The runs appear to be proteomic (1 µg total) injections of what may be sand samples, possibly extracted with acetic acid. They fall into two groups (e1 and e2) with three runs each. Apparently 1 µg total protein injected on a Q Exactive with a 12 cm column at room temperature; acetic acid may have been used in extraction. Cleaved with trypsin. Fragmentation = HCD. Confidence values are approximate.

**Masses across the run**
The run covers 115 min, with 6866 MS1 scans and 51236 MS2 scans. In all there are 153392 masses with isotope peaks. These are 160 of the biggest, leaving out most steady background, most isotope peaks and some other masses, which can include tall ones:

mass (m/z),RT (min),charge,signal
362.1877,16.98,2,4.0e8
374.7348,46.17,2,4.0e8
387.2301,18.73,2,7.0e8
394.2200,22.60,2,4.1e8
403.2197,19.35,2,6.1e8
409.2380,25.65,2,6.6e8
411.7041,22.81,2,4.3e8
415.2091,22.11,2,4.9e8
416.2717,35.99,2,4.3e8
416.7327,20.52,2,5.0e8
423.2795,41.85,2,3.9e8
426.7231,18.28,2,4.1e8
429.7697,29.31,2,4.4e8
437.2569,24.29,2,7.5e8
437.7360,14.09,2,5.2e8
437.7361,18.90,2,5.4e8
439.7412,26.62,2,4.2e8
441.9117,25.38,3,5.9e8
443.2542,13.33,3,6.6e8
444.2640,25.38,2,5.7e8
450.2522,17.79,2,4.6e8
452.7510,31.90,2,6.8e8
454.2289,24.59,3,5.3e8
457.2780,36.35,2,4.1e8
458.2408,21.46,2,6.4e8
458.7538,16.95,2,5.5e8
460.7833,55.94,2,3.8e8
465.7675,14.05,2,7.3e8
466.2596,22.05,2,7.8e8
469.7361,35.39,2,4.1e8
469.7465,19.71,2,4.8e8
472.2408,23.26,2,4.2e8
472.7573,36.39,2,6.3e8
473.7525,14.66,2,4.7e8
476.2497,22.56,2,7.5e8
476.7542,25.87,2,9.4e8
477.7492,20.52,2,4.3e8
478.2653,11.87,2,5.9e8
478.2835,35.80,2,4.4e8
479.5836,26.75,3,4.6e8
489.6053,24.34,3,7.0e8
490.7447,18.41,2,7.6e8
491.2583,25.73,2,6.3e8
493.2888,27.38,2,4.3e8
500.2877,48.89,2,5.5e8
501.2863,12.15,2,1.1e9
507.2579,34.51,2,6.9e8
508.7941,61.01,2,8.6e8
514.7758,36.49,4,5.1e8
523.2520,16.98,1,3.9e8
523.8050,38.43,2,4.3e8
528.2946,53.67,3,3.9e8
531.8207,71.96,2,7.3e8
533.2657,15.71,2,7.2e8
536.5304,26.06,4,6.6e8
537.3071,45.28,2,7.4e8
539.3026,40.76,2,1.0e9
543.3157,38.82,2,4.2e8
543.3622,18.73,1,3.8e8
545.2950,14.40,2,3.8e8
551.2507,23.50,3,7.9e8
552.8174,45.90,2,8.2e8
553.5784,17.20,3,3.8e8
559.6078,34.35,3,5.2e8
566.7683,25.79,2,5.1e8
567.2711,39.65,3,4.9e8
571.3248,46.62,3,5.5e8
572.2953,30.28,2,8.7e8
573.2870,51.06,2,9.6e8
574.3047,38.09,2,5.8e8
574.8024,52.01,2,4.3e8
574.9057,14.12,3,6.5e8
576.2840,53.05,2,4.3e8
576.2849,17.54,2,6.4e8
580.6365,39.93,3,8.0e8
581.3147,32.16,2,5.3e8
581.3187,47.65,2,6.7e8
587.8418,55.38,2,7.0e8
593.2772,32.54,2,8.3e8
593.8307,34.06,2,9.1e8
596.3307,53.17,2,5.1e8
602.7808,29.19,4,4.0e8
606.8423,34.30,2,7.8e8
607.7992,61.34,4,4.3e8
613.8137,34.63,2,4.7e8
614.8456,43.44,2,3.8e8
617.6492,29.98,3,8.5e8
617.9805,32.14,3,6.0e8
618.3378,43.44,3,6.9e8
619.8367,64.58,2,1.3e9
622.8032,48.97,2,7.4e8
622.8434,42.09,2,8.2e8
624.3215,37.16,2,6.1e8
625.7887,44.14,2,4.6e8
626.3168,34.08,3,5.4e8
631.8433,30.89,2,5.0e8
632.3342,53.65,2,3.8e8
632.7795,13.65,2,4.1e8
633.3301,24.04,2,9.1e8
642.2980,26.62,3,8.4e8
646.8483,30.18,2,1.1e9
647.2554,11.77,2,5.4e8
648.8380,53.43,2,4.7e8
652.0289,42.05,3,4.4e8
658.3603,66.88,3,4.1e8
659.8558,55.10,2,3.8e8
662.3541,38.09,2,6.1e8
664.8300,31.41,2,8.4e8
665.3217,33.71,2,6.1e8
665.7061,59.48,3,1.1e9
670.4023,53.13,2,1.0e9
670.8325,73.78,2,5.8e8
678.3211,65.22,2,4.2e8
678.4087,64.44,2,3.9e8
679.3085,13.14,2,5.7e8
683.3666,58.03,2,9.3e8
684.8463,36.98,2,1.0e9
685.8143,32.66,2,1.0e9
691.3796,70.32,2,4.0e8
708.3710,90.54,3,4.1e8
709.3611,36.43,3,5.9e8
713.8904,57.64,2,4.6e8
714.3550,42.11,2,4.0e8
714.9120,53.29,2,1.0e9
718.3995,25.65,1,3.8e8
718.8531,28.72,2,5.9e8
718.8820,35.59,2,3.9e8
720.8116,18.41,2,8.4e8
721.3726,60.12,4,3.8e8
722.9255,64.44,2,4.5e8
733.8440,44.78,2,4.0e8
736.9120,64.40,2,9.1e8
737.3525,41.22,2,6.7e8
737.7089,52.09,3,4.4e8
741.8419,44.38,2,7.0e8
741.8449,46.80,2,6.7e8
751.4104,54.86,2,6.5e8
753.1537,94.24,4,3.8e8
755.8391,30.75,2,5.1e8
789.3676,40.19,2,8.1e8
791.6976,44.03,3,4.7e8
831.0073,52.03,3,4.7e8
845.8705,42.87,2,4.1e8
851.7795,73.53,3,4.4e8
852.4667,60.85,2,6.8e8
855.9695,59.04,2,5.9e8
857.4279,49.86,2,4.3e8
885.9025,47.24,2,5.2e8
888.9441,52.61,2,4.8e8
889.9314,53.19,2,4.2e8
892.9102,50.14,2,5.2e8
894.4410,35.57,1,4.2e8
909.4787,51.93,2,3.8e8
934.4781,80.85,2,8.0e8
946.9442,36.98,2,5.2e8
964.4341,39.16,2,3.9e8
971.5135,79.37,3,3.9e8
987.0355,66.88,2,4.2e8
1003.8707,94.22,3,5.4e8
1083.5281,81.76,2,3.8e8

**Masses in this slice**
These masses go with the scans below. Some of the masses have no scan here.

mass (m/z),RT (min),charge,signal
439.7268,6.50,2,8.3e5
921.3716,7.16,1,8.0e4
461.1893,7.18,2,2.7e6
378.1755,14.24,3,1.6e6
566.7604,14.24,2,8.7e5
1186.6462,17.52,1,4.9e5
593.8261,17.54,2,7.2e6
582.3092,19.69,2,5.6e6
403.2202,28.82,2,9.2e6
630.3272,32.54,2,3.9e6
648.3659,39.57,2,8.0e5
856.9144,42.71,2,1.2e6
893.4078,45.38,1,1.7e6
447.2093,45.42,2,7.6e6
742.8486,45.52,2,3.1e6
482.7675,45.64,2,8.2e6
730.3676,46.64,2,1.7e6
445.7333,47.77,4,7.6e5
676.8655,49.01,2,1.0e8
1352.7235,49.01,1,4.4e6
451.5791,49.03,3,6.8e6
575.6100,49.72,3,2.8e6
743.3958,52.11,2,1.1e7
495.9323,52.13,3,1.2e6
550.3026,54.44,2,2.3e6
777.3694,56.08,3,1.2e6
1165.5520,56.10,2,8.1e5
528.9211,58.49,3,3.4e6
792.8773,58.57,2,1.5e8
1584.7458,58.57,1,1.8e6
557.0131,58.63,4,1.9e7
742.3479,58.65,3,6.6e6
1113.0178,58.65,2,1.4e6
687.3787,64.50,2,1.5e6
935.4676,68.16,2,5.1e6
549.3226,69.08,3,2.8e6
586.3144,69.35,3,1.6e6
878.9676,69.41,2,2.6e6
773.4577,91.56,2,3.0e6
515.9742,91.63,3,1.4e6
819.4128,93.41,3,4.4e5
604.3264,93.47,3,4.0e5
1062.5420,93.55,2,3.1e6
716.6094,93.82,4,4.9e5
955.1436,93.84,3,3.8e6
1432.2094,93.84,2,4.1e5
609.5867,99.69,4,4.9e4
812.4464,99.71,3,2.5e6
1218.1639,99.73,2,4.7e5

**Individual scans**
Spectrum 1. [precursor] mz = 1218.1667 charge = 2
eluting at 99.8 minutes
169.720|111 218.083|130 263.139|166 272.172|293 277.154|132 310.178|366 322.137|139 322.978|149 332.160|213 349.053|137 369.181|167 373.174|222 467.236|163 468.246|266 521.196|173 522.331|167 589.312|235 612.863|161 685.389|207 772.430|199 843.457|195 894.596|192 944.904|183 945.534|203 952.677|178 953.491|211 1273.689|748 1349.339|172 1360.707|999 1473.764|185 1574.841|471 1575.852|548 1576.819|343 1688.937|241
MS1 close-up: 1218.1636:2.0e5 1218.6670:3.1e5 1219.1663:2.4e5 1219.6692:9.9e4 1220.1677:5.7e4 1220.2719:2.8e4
Peptide matches:
- VYSAVDLLTLSPLGYASYLVYK: good, 90%
Peak identities: 310.178 is y(2), 522.331 is y(4), 685.389 is y(5), 772.430 is y(6), 843.457 is y(7), 1273.689 is y(11), 1360.707 is y(12), 1574.841 is y(14), 263.139 is b(2), 332.160 is b(3)-H2O, 277.154 is int(YL), 373.174 is int(SAVD), 1575.852 is y(14) 13C

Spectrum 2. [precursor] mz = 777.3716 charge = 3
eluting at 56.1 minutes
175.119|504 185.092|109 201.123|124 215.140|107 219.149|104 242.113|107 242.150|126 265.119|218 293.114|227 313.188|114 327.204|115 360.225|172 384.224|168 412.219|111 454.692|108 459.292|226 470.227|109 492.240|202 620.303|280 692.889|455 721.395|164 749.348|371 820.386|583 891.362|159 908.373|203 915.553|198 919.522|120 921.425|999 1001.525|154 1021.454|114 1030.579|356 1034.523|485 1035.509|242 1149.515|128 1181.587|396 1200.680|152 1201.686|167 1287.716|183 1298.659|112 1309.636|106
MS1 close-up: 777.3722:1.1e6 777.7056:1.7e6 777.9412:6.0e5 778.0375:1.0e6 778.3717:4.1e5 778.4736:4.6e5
Peptide matches:
- YESSNNAAALQFLTAEQTTDR: firm, 99%
Peak identities: 175.119 is y(1), 492.240 is y(4), 620.303 is y(5), 749.348 is y(6), 820.386 is y(7), 921.425 is y(8), 1034.523 is y(9), 1181.587 is y(10), 1309.636 is y(11), 293.114 is b(2), 908.373 is b(9), 1021.454 is b(10), 1149.515 is b(11), 891.362 is b(9)-NH3, 265.119 is a(2), 215.140 is int(LT), 242.150 is int(LQ), 313.188 is int(ALQ), 327.204 is int(AAAL), 384.224 is int(AALQ)

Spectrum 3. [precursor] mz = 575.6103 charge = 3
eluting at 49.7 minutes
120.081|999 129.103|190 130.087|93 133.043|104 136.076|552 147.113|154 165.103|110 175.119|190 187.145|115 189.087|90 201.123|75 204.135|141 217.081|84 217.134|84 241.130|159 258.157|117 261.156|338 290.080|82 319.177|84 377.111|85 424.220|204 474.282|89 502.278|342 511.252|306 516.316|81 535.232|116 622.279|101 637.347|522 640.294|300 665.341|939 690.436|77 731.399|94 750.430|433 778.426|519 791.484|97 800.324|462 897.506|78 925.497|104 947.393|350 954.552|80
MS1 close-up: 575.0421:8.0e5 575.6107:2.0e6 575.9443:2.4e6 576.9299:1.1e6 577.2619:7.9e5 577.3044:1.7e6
Peptide matches:
- TRPFYIFC[Carbamidomethyl]ESYGGK: firm, 99%
Peak identities: 147.113 is y(1), 204.135 is y(2), 261.156 is y(3), 424.220 is y(4), 511.252 is y(5), 640.294 is y(6), 800.324 is y(7), 947.393 is y(8), 258.157 is b(2), 502.278 is b(4), 665.341 is b(5), 778.426 is b(6), 925.497 is b(7), 129.103 is y(1)-H2O, 130.087 is y(1)-NH3, 622.279 is y(6)-H2O, 241.130 is b(2)-NH3, 474.282 is a(4), 637.347 is a(5), 750.430 is a(6), 897.506 is a(7), 189.087 is int(ES-CO), 217.081 is int(ES), 290.080 is int(C[Carbamidomethyl]E), 377.111 is int(C[Carbamidomethyl]ES), 120.081 is imm. F, 133.043 is imm. C(cam), 136.076 is imm. Y

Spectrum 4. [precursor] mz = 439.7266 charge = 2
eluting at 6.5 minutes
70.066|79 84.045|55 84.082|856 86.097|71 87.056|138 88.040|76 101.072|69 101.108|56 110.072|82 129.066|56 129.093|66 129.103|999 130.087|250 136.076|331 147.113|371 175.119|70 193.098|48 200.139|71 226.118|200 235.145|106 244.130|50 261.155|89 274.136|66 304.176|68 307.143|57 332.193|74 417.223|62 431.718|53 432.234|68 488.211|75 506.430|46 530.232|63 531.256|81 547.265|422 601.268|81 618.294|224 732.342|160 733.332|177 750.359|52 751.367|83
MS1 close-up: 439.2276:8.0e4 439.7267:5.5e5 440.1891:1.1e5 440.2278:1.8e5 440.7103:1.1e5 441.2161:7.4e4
Peptide matches:
- RFQDANK: good, 90%
Peak identities: 147.113 is y(1), 261.155 is y(2), 332.193 is y(3), 304.176 is b(2), 432.234 is b(3), 547.265 is b(4), 274.136 is b(4)²⁺, 618.294 is b(5), 732.342 is b(6), 129.103 is y(1)-H2O, 130.087 is y(1)-NH3, 244.130 is y(2)-NH3, 530.232 is b(4)-NH3, 601.268 is b(5)-NH3, 84.045 is imm. Q-NH3, 84.082 is imm. K-NH3, 87.056 is imm. N, 88.040 is imm. D, 101.072 is imm. Q, 101.108 is imm. K

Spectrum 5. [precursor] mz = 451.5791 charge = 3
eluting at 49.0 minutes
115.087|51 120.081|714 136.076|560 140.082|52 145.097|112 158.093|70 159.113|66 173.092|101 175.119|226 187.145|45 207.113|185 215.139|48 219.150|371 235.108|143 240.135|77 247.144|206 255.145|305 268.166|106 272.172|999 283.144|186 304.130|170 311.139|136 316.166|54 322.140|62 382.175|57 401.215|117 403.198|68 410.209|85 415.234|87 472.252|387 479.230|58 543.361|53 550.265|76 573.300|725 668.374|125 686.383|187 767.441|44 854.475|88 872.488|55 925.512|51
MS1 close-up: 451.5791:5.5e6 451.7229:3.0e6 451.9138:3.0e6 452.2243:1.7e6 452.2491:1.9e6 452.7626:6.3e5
Peptide matches:
- VFYASVLTAEPR: firm, 99%
Peak identities: 175.119 is y(1), 272.172 is y(2), 401.215 is y(3), 472.252 is y(4), 573.300 is y(5), 686.383 is y(6), 872.488 is y(8), 247.144 is b(2), 410.209 is b(3), 158.093 is y(1)-NH3, 255.145 is y(2)-NH3, 668.374 is y(6)-H2O, 767.441 is y(7)-H2O, 854.475 is y(8)-H2O, 925.512 is y(9)-H2O, 550.265 is b(5)-H2O, 219.150 is a(2), 145.097 is int(TA-CO), 173.092 is int(TA), 187.145 is int(LT-CO), 207.113 is int(YA-CO), 215.139 is int(LT), 235.108 is int(YA), 283.144 is int(FY-CO), 304.130 is int(YAS-H2O), 311.139 is int(FY), 322.140 is int(YAS), 382.175 is int(FYA), 120.081 is imm. F, 136.076 is imm. Y

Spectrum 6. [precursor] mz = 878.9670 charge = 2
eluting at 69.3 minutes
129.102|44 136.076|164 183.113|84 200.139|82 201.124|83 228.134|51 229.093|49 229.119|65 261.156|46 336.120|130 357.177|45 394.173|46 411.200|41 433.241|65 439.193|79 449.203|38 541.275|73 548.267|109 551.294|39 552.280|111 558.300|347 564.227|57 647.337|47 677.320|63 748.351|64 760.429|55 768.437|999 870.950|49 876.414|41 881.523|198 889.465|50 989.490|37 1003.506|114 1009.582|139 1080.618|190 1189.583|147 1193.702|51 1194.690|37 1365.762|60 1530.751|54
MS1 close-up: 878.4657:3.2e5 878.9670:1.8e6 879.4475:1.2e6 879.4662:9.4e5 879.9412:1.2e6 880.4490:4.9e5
Peptide matches:
- DLYGDLAQIPIPTQGR: firm, 99%
Peak identities: 558.300 is y(5), 768.437 is y(7), 881.523 is y(8), 1009.582 is y(9), 1080.618 is y(10), 1193.702 is y(11), 1365.762 is y(13), 229.119 is b(2), 449.203 is b(4), 564.227 is b(5), 677.320 is b(6), 748.351 is b(7), 876.414 is b(8), 989.490 is b(9), 541.275 is y(5)-NH3, 201.124 is a(2), 336.120 is int(YGD), 357.177 is int(GDLA), 136.076 is imm. Y
Probably mixed in: QVNNLWNELVDATNK (2+), giving 228.134 is b(2), 261.156 is y(2), 433.241 is y(4), 548.267 is y(5), 647.337 is y(6), 889.465 is y(8), 1003.506 is y(9), 1189.583 is y(10), 1530.751 is y(13)

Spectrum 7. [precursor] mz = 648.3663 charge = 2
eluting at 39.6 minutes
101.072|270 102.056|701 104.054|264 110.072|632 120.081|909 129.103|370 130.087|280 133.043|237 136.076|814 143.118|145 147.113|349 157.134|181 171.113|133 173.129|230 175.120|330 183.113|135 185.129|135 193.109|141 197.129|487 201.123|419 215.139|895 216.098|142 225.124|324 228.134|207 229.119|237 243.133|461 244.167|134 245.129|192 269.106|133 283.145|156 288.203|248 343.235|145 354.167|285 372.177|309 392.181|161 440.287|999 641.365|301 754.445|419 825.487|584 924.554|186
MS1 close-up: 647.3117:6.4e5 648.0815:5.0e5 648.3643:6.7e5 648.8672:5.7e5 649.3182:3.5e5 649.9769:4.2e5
Peptide matches:
- ELEVALSNPPVK: firm, 99%
Peak identities: 147.113 is y(1), 343.235 is y(3), 440.287 is y(4), 641.365 is y(6), 754.445 is y(7), 825.487 is y(8), 924.554 is y(9), 243.133 is b(2), 372.177 is b(3), 129.103 is y(1)-H2O, 130.087 is y(1)-NH3, 225.124 is b(2)-H2O, 354.167 is b(3)-H2O, 102.056 is a(1), 215.139 is a(2), 143.118 is int(VA-CO), 157.134 is int(AL-CO), 171.113 is int(VA), 173.129 is int(LS-CO), 183.113 is int(LS-H2O), 185.129 is int(AL), 197.129 is int(PV), 201.123 is int(LS), 229.119 is int(EV)

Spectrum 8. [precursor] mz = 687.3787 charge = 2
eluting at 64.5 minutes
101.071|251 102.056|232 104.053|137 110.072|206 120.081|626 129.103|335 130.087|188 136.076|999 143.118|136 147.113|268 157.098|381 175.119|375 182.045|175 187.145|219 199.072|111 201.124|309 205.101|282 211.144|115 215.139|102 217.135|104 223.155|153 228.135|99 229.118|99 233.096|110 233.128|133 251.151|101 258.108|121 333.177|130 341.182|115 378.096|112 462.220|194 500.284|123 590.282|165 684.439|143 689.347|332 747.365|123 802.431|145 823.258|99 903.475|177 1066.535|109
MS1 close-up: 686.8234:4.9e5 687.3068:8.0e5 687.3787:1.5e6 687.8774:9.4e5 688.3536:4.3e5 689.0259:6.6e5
Peptide matches: no reliable match

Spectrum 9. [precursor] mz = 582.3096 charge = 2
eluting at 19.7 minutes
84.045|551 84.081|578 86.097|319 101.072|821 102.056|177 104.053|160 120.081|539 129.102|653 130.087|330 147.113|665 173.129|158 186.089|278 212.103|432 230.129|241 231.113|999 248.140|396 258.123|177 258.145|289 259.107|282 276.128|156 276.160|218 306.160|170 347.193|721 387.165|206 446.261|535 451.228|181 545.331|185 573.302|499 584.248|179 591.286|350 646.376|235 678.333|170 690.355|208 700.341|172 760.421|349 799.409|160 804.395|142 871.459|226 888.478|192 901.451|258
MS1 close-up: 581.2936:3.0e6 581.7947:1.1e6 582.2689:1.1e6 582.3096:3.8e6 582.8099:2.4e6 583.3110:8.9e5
Peptide matches:
- QFQNTVVAEK: firm, 99%
Peak identities: 147.113 is y(1), 347.193 is y(3), 446.261 is y(4), 545.331 is y(5), 646.376 is y(6), 760.421 is y(7), 888.478 is y(8), 129.102 is y(1)-H2O, 130.087 is y(1)-NH3, 258.145 is y(2)-H2O, 871.459 is y(8)-NH3, 258.123 is b(2)-H2O, 259.107 is b(2)-NH3, 387.165 is b(3)-NH3, 700.341 is b(6)-H2O, 799.409 is b(7)-H2O, 101.072 is a(1), 248.140 is a(2), 573.302 is p-H2O²⁺, 84.045 is imm. E-H2O, 84.081 is imm. K-NH3, 102.056 is imm. E, 120.081 is imm. F

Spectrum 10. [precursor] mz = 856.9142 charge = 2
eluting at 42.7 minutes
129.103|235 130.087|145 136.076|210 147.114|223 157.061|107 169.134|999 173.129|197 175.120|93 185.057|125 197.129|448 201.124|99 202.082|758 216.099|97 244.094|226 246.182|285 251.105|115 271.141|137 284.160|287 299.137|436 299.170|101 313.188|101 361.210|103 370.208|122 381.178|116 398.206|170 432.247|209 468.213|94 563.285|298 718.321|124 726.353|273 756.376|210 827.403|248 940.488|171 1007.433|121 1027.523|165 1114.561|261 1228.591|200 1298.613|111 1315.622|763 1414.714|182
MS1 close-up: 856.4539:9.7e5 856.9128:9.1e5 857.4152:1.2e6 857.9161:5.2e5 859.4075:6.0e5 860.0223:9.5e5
Peptide matches:
- SNPVSNSSLTYMADVK: firm, 99%
Peak identities: 147.114 is y(1), 246.182 is y(2), 361.210 is y(3), 432.247 is y(4), 563.285 is y(5), 726.353 is y(6), 827.403 is y(7), 940.488 is y(8), 1027.523 is y(9), 1114.561 is y(10), 1228.591 is y(11), 1315.622 is y(12), 1414.714 is y(13), 756.376 is y(14)²⁺, 202.082 is b(2), 299.137 is b(3), 398.206 is b(4), 129.103 is y(1)-H2O, 130.087 is y(1)-NH3, 1298.613 is y(12)-NH3, 185.057 is b(2)-NH3, 381.178 is b(4)-NH3, 468.213 is b(5)-NH3, 271.141 is a(3), 370.208 is a(4), 169.134 is int(PV-CO), 173.129 is int(SL-CO), 197.129 is int(PV), 201.124 is int(SL), 284.160 is int(PVS), 136.076 is imm. Y

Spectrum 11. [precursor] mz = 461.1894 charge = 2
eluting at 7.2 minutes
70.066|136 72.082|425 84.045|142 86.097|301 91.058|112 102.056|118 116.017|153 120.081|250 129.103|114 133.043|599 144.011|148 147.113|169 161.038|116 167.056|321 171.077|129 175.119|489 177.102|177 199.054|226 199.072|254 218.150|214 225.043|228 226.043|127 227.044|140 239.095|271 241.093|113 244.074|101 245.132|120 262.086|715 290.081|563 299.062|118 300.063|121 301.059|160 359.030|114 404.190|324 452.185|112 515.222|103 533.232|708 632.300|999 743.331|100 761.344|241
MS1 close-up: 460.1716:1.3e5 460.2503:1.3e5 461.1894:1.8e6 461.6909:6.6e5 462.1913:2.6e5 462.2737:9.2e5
Peptide matches:
- C[Carbamidomethyl]EVENDR: firm, 99%
Peak identities: 175.119 is y(1), 404.190 is y(3), 533.232 is y(4), 632.300 is y(5), 761.344 is y(6), 290.081 is b(2), 515.222 is y(4)-H2O, 743.331 is y(6)-H2O, 133.043 is a(1), 262.086 is a(2), 452.185 is p-H2O²⁺, 72.082 is imm. V, 84.045 is imm. E-H2O, 102.056 is imm. E

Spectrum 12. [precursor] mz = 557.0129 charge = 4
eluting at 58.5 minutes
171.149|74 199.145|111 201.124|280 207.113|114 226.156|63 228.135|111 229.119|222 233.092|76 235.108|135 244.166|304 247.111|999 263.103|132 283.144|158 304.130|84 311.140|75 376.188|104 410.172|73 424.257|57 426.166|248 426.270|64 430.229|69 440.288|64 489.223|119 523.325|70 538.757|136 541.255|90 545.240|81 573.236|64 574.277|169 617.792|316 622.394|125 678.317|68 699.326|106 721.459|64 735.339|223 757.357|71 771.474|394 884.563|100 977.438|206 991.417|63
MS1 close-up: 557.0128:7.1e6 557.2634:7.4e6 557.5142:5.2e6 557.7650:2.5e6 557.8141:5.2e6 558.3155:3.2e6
Peptide matches:
- YFDFLAAYSAVNQGHC[Carbamidomethyl]HPK: firm, 99%
Peak identities: 244.166 is y(2), 541.255 is y(4), 678.317 is y(5), 735.339 is y(6), 977.438 is y(8), 489.223 is y(8)²⁺, 538.757 is y(9)²⁺, 574.277 is y(10)²⁺, 617.792 is y(11)²⁺, 699.326 is y(12)²⁺, 311.140 is b(2), 426.166 is b(3), 573.236 is b(4), 757.357 is b(6), 226.156 is y(2)-H2O, 283.144 is a(2), 545.240 is a(4), 376.188 is int(DFL), 410.172 is int(FDF)

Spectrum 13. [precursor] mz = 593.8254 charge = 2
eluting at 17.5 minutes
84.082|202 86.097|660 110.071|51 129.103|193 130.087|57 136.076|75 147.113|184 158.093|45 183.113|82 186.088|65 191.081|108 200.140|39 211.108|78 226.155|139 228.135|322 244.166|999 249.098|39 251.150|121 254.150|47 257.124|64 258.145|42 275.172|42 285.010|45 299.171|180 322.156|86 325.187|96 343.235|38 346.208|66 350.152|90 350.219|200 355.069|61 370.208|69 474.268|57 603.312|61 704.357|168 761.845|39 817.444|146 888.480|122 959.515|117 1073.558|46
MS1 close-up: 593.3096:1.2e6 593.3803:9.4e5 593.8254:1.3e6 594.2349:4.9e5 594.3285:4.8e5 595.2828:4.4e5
Peptide matches:
- INAALTEQAQK: firm, 99%
Peak identities: 147.113 is y(1), 275.172 is y(2), 346.208 is y(3), 474.268 is y(4), 603.312 is y(5), 704.357 is y(6), 817.444 is y(7), 888.480 is y(8), 959.515 is y(9), 1073.558 is y(10), 228.135 is b(2), 299.171 is b(3), 370.208 is b(4), 129.103 is y(1)-H2O, 130.087 is y(1)-NH3, 258.145 is y(2)-NH3, 211.108 is b(2)-NH3, 200.140 is a(2), 158.093 is int(NA-CO), 186.088 is int(NA), 257.124 is int(NAA), 84.082 is imm. K-NH3, 86.097 is imm. L/I

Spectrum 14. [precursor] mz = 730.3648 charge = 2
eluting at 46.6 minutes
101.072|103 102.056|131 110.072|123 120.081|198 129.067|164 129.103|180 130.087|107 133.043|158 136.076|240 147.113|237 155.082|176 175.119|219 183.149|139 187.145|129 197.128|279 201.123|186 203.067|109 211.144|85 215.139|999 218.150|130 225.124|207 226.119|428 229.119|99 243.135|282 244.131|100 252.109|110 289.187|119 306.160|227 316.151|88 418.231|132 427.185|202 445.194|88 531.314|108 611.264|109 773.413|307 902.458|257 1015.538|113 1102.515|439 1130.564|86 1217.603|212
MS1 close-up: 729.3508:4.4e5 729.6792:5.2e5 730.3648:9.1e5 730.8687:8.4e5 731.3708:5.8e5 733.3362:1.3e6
Peptide matches:
- EISDLENQLEAAK: good, 90%
Peak identities: 147.113 is y(1), 218.150 is y(2), 289.187 is y(3), 418.231 is y(4), 531.314 is y(5), 773.413 is y(7), 902.458 is y(8), 1015.538 is y(9), 1130.564 is y(10), 1217.603 is y(11), 243.135 is b(2), 445.194 is b(4), 129.103 is y(1)-H2O, 130.087 is y(1)-NH3, 201.123 is y(2)-NH3, 225.124 is b(2)-H2O, 427.185 is b(4)-H2O, 102.056 is a(1), 215.139 is a(2), 203.067 is int(SD), 229.119 is int(DL), 316.151 is int(ISD), 101.072 is imm. Q

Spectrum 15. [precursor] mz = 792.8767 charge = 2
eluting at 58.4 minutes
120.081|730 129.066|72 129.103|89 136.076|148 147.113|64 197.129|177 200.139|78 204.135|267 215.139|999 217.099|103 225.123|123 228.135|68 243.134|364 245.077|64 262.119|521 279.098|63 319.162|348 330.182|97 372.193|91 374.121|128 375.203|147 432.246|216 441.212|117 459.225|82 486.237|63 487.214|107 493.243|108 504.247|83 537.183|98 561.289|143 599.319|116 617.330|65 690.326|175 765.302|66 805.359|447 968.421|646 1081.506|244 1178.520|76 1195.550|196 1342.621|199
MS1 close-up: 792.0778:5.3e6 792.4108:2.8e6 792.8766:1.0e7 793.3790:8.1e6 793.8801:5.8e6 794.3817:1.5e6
Peptide matches:
- EIFNLYDEELDGK: firm, 99%
Peak identities: 147.113 is y(1), 204.135 is y(2), 319.162 is y(3), 432.246 is y(4), 561.289 is y(5), 690.326 is y(6), 805.359 is y(7), 968.421 is y(8), 1081.506 is y(9), 1195.550 is y(10), 1342.621 is y(11), 243.134 is b(2), 504.247 is b(4), 617.330 is b(5), 129.103 is y(1)-H2O, 1178.520 is y(10)-NH3, 225.123 is b(2)-H2O, 372.193 is b(3)-H2O, 486.237 is b(4)-H2O, 487.214 is b(4)-NH3, 599.319 is b(5)-H2O, 215.139 is a(2), 200.139 is int(NL-CO), 228.135 is int(NL), 245.077 is int(DE), 262.119 is int(FN), 279.098 is int(YD), 374.121 is int(DEE), 375.203 is int(IFN), 537.183 is int(YDEE), 120.081 is imm. F, 136.076 is imm. Y

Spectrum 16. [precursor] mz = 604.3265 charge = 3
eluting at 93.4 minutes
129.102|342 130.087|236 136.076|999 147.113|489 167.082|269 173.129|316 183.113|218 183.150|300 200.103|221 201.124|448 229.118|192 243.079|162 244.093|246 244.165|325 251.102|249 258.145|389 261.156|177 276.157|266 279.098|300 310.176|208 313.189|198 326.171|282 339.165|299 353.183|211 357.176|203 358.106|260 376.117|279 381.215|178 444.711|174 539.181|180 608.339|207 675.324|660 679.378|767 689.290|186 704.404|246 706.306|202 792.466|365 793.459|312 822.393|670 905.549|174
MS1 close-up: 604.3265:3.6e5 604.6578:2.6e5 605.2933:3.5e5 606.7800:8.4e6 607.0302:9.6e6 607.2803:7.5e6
Peptide matches:
- QDIYDAISLLAQVAYK: firm, 99%
Peak identities: 147.113 is y(1), 310.176 is y(2), 381.215 is y(3), 608.339 is y(5), 679.378 is y(6), 792.466 is y(7), 905.549 is y(8), 244.093 is b(2), 357.176 is b(3), 706.306 is b(6), 129.102 is y(1)-H2O, 130.087 is y(1)-NH3, 339.165 is b(3)-H2O, 313.189 is int(LAQ), 136.076 is imm. Y

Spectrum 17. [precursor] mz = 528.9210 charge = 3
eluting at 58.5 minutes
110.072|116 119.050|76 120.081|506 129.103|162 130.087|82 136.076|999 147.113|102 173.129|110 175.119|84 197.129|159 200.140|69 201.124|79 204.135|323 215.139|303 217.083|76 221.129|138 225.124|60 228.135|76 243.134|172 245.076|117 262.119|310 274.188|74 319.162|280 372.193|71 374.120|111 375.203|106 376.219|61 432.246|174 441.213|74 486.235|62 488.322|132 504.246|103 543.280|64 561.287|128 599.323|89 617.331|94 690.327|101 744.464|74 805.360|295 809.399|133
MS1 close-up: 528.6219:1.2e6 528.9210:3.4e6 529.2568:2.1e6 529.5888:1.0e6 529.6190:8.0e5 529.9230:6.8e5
Same neutral mass as scan 15, in a different charge state and at about the same time. Recurring here: that scan's b(5), y(1), y(2), y(3), y(4), y(5), y(6) and y(7).
Peptide matches:
- EIFNLYDEELDGK: firm, 99%
Peak identities: 147.113 is y(1), 204.135 is y(2), 319.162 is y(3), 432.246 is y(4), 561.287 is y(5), 690.327 is y(6), 805.360 is y(7), 243.134 is b(2), 504.246 is b(4), 617.331 is b(5), 129.103 is y(1)-H2O, 130.087 is y(1)-NH3, 543.280 is y(5)-H2O, 225.124 is b(2)-H2O, 372.193 is b(3)-H2O, 486.235 is b(4)-H2O, 599.323 is b(5)-H2O, 215.139 is a(2), 200.140 is int(NL-CO), 217.083 is int(DE-CO), 228.135 is int(NL), 245.076 is int(DE), 262.119 is int(FN), 374.120 is int(DEE), 375.203 is int(IFN), 120.081 is imm. F, 136.076 is imm. Y

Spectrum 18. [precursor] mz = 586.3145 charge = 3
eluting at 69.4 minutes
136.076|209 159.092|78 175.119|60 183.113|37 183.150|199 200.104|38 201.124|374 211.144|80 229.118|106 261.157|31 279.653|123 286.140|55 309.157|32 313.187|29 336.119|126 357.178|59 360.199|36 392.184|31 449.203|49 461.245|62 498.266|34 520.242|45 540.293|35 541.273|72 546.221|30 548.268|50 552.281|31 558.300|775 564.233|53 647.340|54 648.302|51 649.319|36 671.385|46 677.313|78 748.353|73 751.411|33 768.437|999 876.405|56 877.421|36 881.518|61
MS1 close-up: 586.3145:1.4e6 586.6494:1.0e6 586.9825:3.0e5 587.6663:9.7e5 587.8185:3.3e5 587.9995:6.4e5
The same neutral mass as scan 6, at another charge and at about the same time. Recurring here: scan 6's b(4), b(5), b(6), b(7), b(8), y(5), y(7) and y(8).
Peptide matches:
- DLYGDLAQIPIPTQGR: firm, 99%
Peak identities: 175.119 is y(1), 360.199 is y(3), 461.245 is y(4), 558.300 is y(5), 279.653 is y(5)²⁺, 671.385 is y(6), 768.437 is y(7), 881.518 is y(8), 229.118 is b(2), 392.184 is b(3), 449.203 is b(4), 564.233 is b(5), 677.313 is b(6), 748.353 is b(7), 876.405 is b(8), 540.293 is y(5)-H2O, 541.273 is y(5)-NH3, 751.411 is y(7)-NH3, 546.221 is b(5)-H2O, 201.124 is a(2), 649.319 is a(6), 183.150 is int(IP-CO), 200.104 is int(AQ), 211.144 is int(IP), 286.140 is int(GDL), 313.187 is int(LAQ), 336.119 is int(YGD), 357.178 is int(GDLA), 136.076 is imm. Y

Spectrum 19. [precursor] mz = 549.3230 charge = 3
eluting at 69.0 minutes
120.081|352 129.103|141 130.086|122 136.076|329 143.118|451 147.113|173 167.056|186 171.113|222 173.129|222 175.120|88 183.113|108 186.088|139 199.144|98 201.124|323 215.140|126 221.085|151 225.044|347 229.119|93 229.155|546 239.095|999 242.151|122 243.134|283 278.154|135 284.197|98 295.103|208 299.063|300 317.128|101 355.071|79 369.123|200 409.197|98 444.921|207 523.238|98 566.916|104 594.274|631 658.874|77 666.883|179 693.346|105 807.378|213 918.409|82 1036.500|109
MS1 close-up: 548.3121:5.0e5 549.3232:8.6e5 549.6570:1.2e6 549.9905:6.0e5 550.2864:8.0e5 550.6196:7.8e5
Peptide matches: not identified

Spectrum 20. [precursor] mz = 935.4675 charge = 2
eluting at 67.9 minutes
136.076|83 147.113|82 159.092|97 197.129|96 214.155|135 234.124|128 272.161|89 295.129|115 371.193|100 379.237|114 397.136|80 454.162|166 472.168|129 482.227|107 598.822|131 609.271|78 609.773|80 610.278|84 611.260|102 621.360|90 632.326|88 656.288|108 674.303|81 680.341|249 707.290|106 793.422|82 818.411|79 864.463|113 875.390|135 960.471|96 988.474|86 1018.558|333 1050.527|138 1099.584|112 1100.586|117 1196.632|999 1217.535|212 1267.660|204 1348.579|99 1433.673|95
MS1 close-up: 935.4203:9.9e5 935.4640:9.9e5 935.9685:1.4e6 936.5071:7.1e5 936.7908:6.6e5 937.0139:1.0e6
Peptide matches:
- ESDTGLAPPALWDIAADK: tentative, 55%
- ESDTGLAPPALWDLAADK: speculative, 35%
Mass alone cannot separate the I and L versions.
Peak identities for the first candidate: 147.113 is y(1), 632.326 is y(6), 818.411 is y(7), 1099.584 is y(10), 1196.632 is y(11), 598.822 is y(11)²⁺, 1267.660 is y(12), 674.303 is b(7), 472.168 is b(5)-H2O, 656.288 is b(7)-H2O, 272.161 is int(TGL), 371.193 is int(DIAA), 379.237 is int(LAPP), 680.341 is int(PPALWD), 159.092 is imm. W, 1100.586 is y(10) 13C

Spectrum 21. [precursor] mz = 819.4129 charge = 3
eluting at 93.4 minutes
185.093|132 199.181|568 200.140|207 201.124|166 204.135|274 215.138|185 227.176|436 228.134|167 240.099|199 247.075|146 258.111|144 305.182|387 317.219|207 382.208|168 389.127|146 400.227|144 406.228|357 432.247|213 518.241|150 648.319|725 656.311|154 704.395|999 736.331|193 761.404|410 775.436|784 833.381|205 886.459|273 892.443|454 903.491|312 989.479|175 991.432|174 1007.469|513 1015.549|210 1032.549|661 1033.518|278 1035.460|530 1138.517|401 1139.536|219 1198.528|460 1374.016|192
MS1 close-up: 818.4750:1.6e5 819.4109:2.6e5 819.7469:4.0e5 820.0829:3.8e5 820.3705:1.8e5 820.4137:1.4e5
Peptide matches:
- LLYECNPMAYIIEQAGGLATTGK: firm, 99%
Peak identities: 204.135 is y(2), 305.182 is y(3), 406.228 is y(4), 704.395 is y(8), 775.436 is y(9), 903.491 is y(10), 1032.549 is y(11), 227.176 is b(2), 736.331 is b(6), 833.381 is b(7), 1035.460 is b(9), 1198.528 is b(10), 886.459 is y(10)-NH3, 199.181 is a(2), 1007.469 is a(9), 228.134 is int(GGL), 240.099 is int(EQ-H2O), 258.111 is int(EQ)

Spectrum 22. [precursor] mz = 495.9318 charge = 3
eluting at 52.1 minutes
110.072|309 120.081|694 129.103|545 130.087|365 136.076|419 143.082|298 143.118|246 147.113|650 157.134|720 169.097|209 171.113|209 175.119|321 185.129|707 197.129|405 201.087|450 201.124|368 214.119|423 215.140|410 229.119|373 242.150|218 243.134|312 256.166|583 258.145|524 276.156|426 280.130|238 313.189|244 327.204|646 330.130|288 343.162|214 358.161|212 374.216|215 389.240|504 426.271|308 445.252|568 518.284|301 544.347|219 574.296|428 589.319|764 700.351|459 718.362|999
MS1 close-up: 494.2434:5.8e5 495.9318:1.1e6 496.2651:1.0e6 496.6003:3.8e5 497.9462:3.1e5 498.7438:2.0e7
Peptide matches:
- LAAAVENVEAELEK: firm, 99%
Peak identities: 147.113 is y(1), 276.156 is y(2), 389.240 is y(3), 518.284 is y(4), 589.319 is y(5), 718.362 is y(6), 185.129 is b(2), 256.166 is b(3), 327.204 is b(4), 426.271 is b(5), 129.103 is y(1)-H2O, 130.087 is y(1)-NH3, 258.145 is y(2)-H2O, 700.351 is y(6)-H2O, 157.134 is a(2), 143.082 is int(AA), 143.118 is int(AV-CO), 171.113 is int(AV), 201.087 is int(EA), 201.124 is int(VE-CO), 214.119 is int(NV), 215.140 is int(EL-CO), 229.119 is int(VE), 242.150 is int(AAV), 243.134 is int(EL), 313.189 is int(AAAV), 330.130 is int(EAE), 343.162 is int(VEN)

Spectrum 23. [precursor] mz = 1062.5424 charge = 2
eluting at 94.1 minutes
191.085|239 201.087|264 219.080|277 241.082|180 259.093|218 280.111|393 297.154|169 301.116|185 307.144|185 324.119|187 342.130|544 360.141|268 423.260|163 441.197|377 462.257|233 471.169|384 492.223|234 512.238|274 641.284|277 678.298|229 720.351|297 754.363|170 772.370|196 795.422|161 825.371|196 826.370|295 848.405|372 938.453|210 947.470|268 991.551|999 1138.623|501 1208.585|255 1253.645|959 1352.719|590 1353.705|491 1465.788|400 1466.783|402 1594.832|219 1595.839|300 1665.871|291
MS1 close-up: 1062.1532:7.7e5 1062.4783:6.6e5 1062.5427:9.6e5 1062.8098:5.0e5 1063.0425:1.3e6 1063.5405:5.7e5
Peptide matches:
- EQ[Deamidated]TVAELVDFPVSFVESVK: good, 95%
Peak identities: 462.257 is y(4), 795.422 is y(7), 991.551 is y(9), 1138.623 is y(10), 1253.645 is y(11), 1352.719 is y(12), 1465.788 is y(13), 1594.832 is y(14), 1665.871 is y(15), 259.093 is b(2), 360.141 is b(3), 772.370 is b(7), 241.082 is b(2)-H2O, 342.130 is b(3)-H2O, 441.197 is b(4)-H2O, 512.238 is b(5)-H2O, 641.284 is b(6)-H2O, 754.363 is b(7)-H2O, 201.087 is int(AE), 1466.783 is y(13) 13C, 1595.839 is y(14) 13C

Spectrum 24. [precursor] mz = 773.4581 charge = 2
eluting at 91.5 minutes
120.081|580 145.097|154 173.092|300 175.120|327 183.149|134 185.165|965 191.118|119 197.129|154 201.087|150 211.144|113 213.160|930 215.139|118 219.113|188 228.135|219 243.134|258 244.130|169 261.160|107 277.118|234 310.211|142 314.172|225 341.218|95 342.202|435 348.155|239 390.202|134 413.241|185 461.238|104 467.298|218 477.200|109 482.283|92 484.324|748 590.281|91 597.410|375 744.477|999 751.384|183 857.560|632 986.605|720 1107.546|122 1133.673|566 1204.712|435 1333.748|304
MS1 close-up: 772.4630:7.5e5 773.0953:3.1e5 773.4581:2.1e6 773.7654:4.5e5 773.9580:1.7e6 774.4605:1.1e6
Peptide matches:
- VLEAFEIFLPVIR: firm, 99%
Peak identities: 175.120 is y(1), 484.324 is y(4), 597.410 is y(5), 744.477 is y(6), 857.560 is y(7), 986.605 is y(8), 1133.673 is y(9), 1204.712 is y(10), 1333.748 is y(11), 213.160 is b(2), 342.202 is b(3), 413.241 is b(4), 467.298 is y(4)-NH3, 185.165 is a(2), 173.092 is int(EA-CO), 183.149 is int(LP-CO), 191.118 is int(AF-CO), 197.129 is int(PV), 201.087 is int(EA), 211.144 is int(LP), 215.139 is int(LE-CO), 219.113 is int(AF), 243.134 is int(LE), 261.160 is int(IF), 277.118 is int(FE), 310.211 is int(LPV), 314.172 is int(LEA), 348.155 is int(EAF), 390.202 is int(FEI), 461.238 is int(LEAF), 477.200 is int(EAFE), 120.081 is imm. F

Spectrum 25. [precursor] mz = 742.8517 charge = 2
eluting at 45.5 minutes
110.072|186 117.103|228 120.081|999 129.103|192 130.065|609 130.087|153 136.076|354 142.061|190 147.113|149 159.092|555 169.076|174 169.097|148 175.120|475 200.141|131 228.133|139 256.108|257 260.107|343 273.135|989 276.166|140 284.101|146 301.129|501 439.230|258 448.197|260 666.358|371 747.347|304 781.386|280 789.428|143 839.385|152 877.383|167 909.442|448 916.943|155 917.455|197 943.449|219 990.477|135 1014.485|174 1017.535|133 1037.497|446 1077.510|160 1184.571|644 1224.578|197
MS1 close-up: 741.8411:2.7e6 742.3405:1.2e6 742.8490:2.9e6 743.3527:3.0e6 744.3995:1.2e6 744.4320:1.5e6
Peptide matches:
- NWFQQDQVYTR: firm, 99%
Peak identities: 175.120 is y(1), 276.166 is y(2), 439.230 is y(3), 666.358 is y(5), 781.386 is y(6), 909.442 is y(7), 1037.497 is y(8), 1184.571 is y(9), 301.129 is b(2), 448.197 is b(3), 284.101 is b(2)-NH3, 273.135 is a(2), 200.141 is int(QV-CO), 228.133 is int(QV), 120.081 is imm. F, 136.076 is imm. Y, 159.092 is imm. W

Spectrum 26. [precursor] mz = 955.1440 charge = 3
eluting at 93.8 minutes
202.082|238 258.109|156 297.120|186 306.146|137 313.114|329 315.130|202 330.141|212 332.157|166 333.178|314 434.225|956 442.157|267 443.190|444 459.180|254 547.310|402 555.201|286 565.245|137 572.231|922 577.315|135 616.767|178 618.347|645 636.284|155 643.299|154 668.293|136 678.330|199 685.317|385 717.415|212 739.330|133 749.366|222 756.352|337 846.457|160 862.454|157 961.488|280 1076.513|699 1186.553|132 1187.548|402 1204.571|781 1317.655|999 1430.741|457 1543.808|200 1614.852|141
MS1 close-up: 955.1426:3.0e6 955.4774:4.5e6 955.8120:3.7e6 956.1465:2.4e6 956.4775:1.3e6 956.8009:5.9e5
Peptide matches:
- [Acetyl]-ASNQELAC[Carbamidomethyl]VYAALILQDDEVAITGEK: firm, 99%
Peak identities: 333.178 is y(3), 434.225 is y(4), 547.310 is y(5), 618.347 is y(6), 717.415 is y(7), 846.457 is y(8), 961.488 is y(9), 1076.513 is y(10), 1204.571 is y(11), 1317.655 is y(12), 1430.741 is y(13), 1614.852 is y(15), 315.130 is b(3), 443.190 is b(4), 572.231 is b(5), 685.317 is b(6), 756.352 is b(7), 1186.553 is y(11)-H2O, 1187.548 is y(11)-NH3, 297.120 is b(3)-H2O, 555.201 is b(5)-NH3, 668.293 is b(6)-NH3, 739.330 is b(7)-NH3, 202.082 is int(SN), 258.109 is int(QE), 306.146 is int(YAA), 330.141 is int(SNQ)

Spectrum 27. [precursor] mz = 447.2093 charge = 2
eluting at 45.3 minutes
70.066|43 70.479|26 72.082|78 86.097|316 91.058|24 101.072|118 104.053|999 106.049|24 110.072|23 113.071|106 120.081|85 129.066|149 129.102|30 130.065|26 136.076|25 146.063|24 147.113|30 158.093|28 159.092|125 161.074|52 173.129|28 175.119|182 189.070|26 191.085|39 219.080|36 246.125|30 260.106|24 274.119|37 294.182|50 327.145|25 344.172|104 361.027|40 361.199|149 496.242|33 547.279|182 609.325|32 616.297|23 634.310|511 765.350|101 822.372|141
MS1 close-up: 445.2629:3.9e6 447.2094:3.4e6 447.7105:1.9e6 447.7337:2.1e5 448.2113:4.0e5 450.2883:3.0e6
Peptide matches:
- AGMSWWR: firm, 99%
Peak identities: 175.119 is y(1), 361.199 is y(2), 547.279 is y(3), 634.310 is y(4), 765.350 is y(5), 822.372 is y(6), 129.066 is b(2), 260.106 is b(3), 158.093 is y(1)-NH3, 344.172 is y(2)-NH3, 616.297 is y(4)-H2O, 101.072 is a(2), 161.074 is int(GM-CO), 189.070 is int(GM), 191.085 is int(MS-CO), 219.080 is int(MS), 246.125 is int(SW-CO), 274.119 is int(SW), 104.053 is imm. M, 159.092 is imm. W

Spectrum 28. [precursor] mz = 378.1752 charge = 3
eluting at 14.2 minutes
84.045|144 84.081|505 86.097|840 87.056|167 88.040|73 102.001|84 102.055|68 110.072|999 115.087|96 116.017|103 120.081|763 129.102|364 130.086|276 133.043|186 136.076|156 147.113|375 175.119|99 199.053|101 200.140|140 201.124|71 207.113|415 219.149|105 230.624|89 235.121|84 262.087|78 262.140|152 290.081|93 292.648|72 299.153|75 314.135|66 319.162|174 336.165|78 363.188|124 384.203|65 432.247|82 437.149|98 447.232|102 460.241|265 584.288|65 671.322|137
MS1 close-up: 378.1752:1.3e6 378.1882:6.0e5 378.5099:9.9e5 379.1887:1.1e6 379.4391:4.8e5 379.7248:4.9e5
Peptide matches:
- C[Carbamidomethyl]EFVHPTDK: firm, 99%
Peak identities: 147.113 is y(1), 262.140 is y(2), 363.188 is y(3), 460.241 is y(4), 230.624 is y(4)²⁺, 299.153 is y(5)²⁺, 290.081 is b(2), 437.149 is b(3), 129.102 is y(1)-H2O, 130.086 is y(1)-NH3, 133.043 is a(1), 262.087 is a(2), 235.121 is int(HP), 314.135 is int(PTD), 336.165 is int(HPT), 384.203 is int(FVH), 84.045 is imm. E-H2O, 84.081 is imm. K-NH3, 88.040 is imm. D, 102.055 is imm. E, 110.072 is imm. H, 120.081 is imm. F

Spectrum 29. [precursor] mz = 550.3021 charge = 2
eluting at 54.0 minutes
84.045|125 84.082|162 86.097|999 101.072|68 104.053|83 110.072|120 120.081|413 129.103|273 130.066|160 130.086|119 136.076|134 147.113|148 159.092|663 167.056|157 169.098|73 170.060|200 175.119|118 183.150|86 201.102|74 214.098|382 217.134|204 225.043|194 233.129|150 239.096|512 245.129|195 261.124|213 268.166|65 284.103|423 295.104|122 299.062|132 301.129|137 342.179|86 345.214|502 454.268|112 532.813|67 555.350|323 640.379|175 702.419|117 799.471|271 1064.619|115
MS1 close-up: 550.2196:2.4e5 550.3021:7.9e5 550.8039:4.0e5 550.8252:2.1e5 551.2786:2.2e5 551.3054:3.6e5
Peptide matches:
- WNPFPLPTK: firm, 99%
Peak identities: 147.113 is y(1), 345.214 is y(3), 555.350 is y(5), 702.419 is y(6), 799.471 is y(7), 301.129 is b(2), 129.103 is y(1)-H2O, 130.086 is y(1)-NH3, 284.103 is b(2)-NH3, 217.134 is int(PF-CO), 245.129 is int(PF), 342.179 is int(PFP), 84.082 is imm. K-NH3, 86.097 is imm. L/I, 120.081 is imm. F, 159.092 is imm. W

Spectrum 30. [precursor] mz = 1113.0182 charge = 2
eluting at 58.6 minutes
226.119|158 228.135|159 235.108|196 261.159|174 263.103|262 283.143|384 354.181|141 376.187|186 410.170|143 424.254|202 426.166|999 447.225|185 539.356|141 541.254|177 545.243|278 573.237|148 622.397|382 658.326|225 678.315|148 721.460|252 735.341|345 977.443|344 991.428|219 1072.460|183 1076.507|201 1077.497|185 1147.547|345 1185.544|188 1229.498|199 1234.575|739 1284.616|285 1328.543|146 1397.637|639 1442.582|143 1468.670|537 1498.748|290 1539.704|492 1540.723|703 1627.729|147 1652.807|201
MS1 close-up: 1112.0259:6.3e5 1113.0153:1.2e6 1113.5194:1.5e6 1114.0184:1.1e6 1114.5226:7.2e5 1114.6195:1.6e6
Same neutral mass as scan 12, in a different charge state and at about the same time. Shared peaks include that scan's b(3), b(4), y(4), y(5), y(6) and y(8).
Peptide matches:
- YFDFLAAYSAVNQGHC[Carbamidomethyl]HPK: firm, 99%
Peak identities: 541.254 is y(4), 678.315 is y(5), 735.341 is y(6), 977.443 is y(8), 1076.507 is y(9), 1147.547 is y(10), 1234.575 is y(11), 1397.637 is y(12), 1468.670 is y(13), 1539.704 is y(14), 1652.807 is y(15), 426.166 is b(3), 573.237 is b(4), 991.428 is b(17)²⁺, 283.143 is a(2), 545.243 is a(4), 235.108 is int(AY), 261.159 is int(FL), 263.103 is int(FD), 376.187 is int(DFL), 410.170 is int(FDF), 447.225 is int(DFLA)

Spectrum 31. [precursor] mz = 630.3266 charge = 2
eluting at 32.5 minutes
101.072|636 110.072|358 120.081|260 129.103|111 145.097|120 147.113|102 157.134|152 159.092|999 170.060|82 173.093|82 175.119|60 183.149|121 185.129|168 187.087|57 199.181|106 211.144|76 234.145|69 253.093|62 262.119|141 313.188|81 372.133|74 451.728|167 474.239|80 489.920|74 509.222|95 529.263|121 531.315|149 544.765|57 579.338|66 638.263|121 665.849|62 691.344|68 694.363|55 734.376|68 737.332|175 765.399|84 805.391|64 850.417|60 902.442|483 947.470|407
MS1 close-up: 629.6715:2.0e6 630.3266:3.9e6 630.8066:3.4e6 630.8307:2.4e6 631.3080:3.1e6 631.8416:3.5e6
Peptide matches:
- IAQPIVEC[Carbamidomethyl]MAK: firm, 99%
Peak identities: 147.113 is y(1), 509.222 is y(4), 638.263 is y(5), 737.332 is y(6), 850.417 is y(7), 947.470 is y(8), 474.239 is y(8)²⁺, 185.129 is b(2), 313.188 is b(3), 129.103 is y(1)-H2O, 529.263 is y(9)-H2O²⁺, 157.134 is a(2), 101.072 is imm. Q
Probably mixed in: TAWPNC[Carbamidomethyl]PSISK (2+), giving 173.093 is b(2), 234.145 is y(2), 531.315 is y(5), 691.344 is y(6), 805.391 is y(7), 902.442 is y(8)

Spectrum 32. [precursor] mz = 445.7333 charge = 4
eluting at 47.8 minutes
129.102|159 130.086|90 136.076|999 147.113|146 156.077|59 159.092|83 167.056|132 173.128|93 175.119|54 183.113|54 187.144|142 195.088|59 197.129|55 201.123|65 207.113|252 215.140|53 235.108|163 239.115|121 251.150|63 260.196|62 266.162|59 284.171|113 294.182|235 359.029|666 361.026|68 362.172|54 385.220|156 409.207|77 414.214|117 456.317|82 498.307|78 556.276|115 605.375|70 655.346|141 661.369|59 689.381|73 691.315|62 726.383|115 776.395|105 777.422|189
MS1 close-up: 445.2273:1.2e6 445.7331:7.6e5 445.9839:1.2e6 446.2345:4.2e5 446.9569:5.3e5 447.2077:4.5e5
Peptide matches:
- YLHYNVTLDYLTHK: firm, 99%
Peak identities: 147.113 is y(1), 284.171 is y(2), 385.220 is y(3), 498.307 is y(4), 661.369 is y(5), 776.395 is y(6), 414.214 is b(3), 691.315 is b(5), 129.102 is y(1)-H2O, 130.086 is y(1)-NH3, 266.162 is y(2)-H2O, 136.076 is imm. Y
Probably mixed in: YAVFDFK (2+), giving 235.108 is b(2), 294.182 is y(2), 409.207 is y(3), 556.276 is y(4), 655.346 is y(5), 726.383 is y(6)

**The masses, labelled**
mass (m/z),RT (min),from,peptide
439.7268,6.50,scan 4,RFQDANK
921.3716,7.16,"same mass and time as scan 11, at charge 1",C[Carbamidomethyl]EVENDR
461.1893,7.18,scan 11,C[Carbamidomethyl]EVENDR
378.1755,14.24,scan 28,C[Carbamidomethyl]EFVHPTDK
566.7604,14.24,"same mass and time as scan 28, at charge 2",C[Carbamidomethyl]EFVHPTDK
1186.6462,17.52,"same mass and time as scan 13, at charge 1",INAALTEQAQK
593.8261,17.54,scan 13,INAALTEQAQK
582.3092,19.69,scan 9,QFQNTVVAEK
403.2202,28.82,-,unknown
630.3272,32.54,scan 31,IAQPIVEC[Carbamidomethyl]MAK
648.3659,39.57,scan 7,ELEVALSNPPVK
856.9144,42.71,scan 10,SNPVSNSSLTYMADVK
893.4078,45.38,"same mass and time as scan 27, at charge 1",AGMSWWR
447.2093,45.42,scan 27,AGMSWWR
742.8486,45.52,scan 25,NWFQQDQVYTR
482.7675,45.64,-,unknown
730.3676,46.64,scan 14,EISDLENQLEAAK
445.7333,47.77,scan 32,YLHYNVTLDYLTHK
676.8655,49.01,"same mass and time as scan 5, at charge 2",VFYASVLTAEPR
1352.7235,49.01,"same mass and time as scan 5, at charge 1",VFYASVLTAEPR
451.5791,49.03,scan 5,VFYASVLTAEPR
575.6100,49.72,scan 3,TRPFYIFC[Carbamidomethyl]ESYGGK
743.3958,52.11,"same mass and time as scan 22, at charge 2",LAAAVENVEAELEK
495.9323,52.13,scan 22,LAAAVENVEAELEK
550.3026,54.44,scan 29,WNPFPLPTK
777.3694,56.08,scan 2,YESSNNAAALQFLTAEQTTDR
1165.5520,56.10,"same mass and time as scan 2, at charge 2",YESSNNAAALQFLTAEQTTDR
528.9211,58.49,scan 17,EIFNLYDEELDGK
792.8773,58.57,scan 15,EIFNLYDEELDGK
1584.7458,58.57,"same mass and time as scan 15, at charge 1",EIFNLYDEELDGK
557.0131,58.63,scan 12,YFDFLAAYSAVNQGHC[Carbamidomethyl]HPK
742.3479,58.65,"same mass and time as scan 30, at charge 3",YFDFLAAYSAVNQGHC[Carbamidomethyl]HPK
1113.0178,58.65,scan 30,YFDFLAAYSAVNQGHC[Carbamidomethyl]HPK
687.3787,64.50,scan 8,unknown
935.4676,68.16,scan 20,ESDTGLAPPALWDIAADK (I or L uncertain)
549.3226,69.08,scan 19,unknown
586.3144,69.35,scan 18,DLYGDLAQIPIPTQGR
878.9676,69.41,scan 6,DLYGDLAQIPIPTQGR
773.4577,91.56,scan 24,VLEAFEIFLPVIR
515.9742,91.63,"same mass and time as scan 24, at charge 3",VLEAFEIFLPVIR
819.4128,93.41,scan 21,LLYECNPMAYIIEQAGGLATTGK
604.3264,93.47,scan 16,QDIYDAISLLAQVAYK
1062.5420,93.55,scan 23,EQ[Deamidated]TVAELVDFPVSFVESVK
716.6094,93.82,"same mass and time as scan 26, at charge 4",[Acetyl]-ASNQELAC[Carbamidomethyl]VYAALILQDDEVAITGEK
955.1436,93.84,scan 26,[Acetyl]-ASNQELAC[Carbamidomethyl]VYAALILQDDEVAITGEK
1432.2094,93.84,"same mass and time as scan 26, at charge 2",[Acetyl]-ASNQELAC[Carbamidomethyl]VYAALILQDDEVAITGEK
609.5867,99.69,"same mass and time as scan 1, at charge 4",VYSAVDLLTLSPLGYASYLVYK
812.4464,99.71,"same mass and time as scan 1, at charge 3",VYSAVDLLTLSPLGYASYLVYK
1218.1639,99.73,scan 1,VYSAVDLLTLSPLGYASYLVYK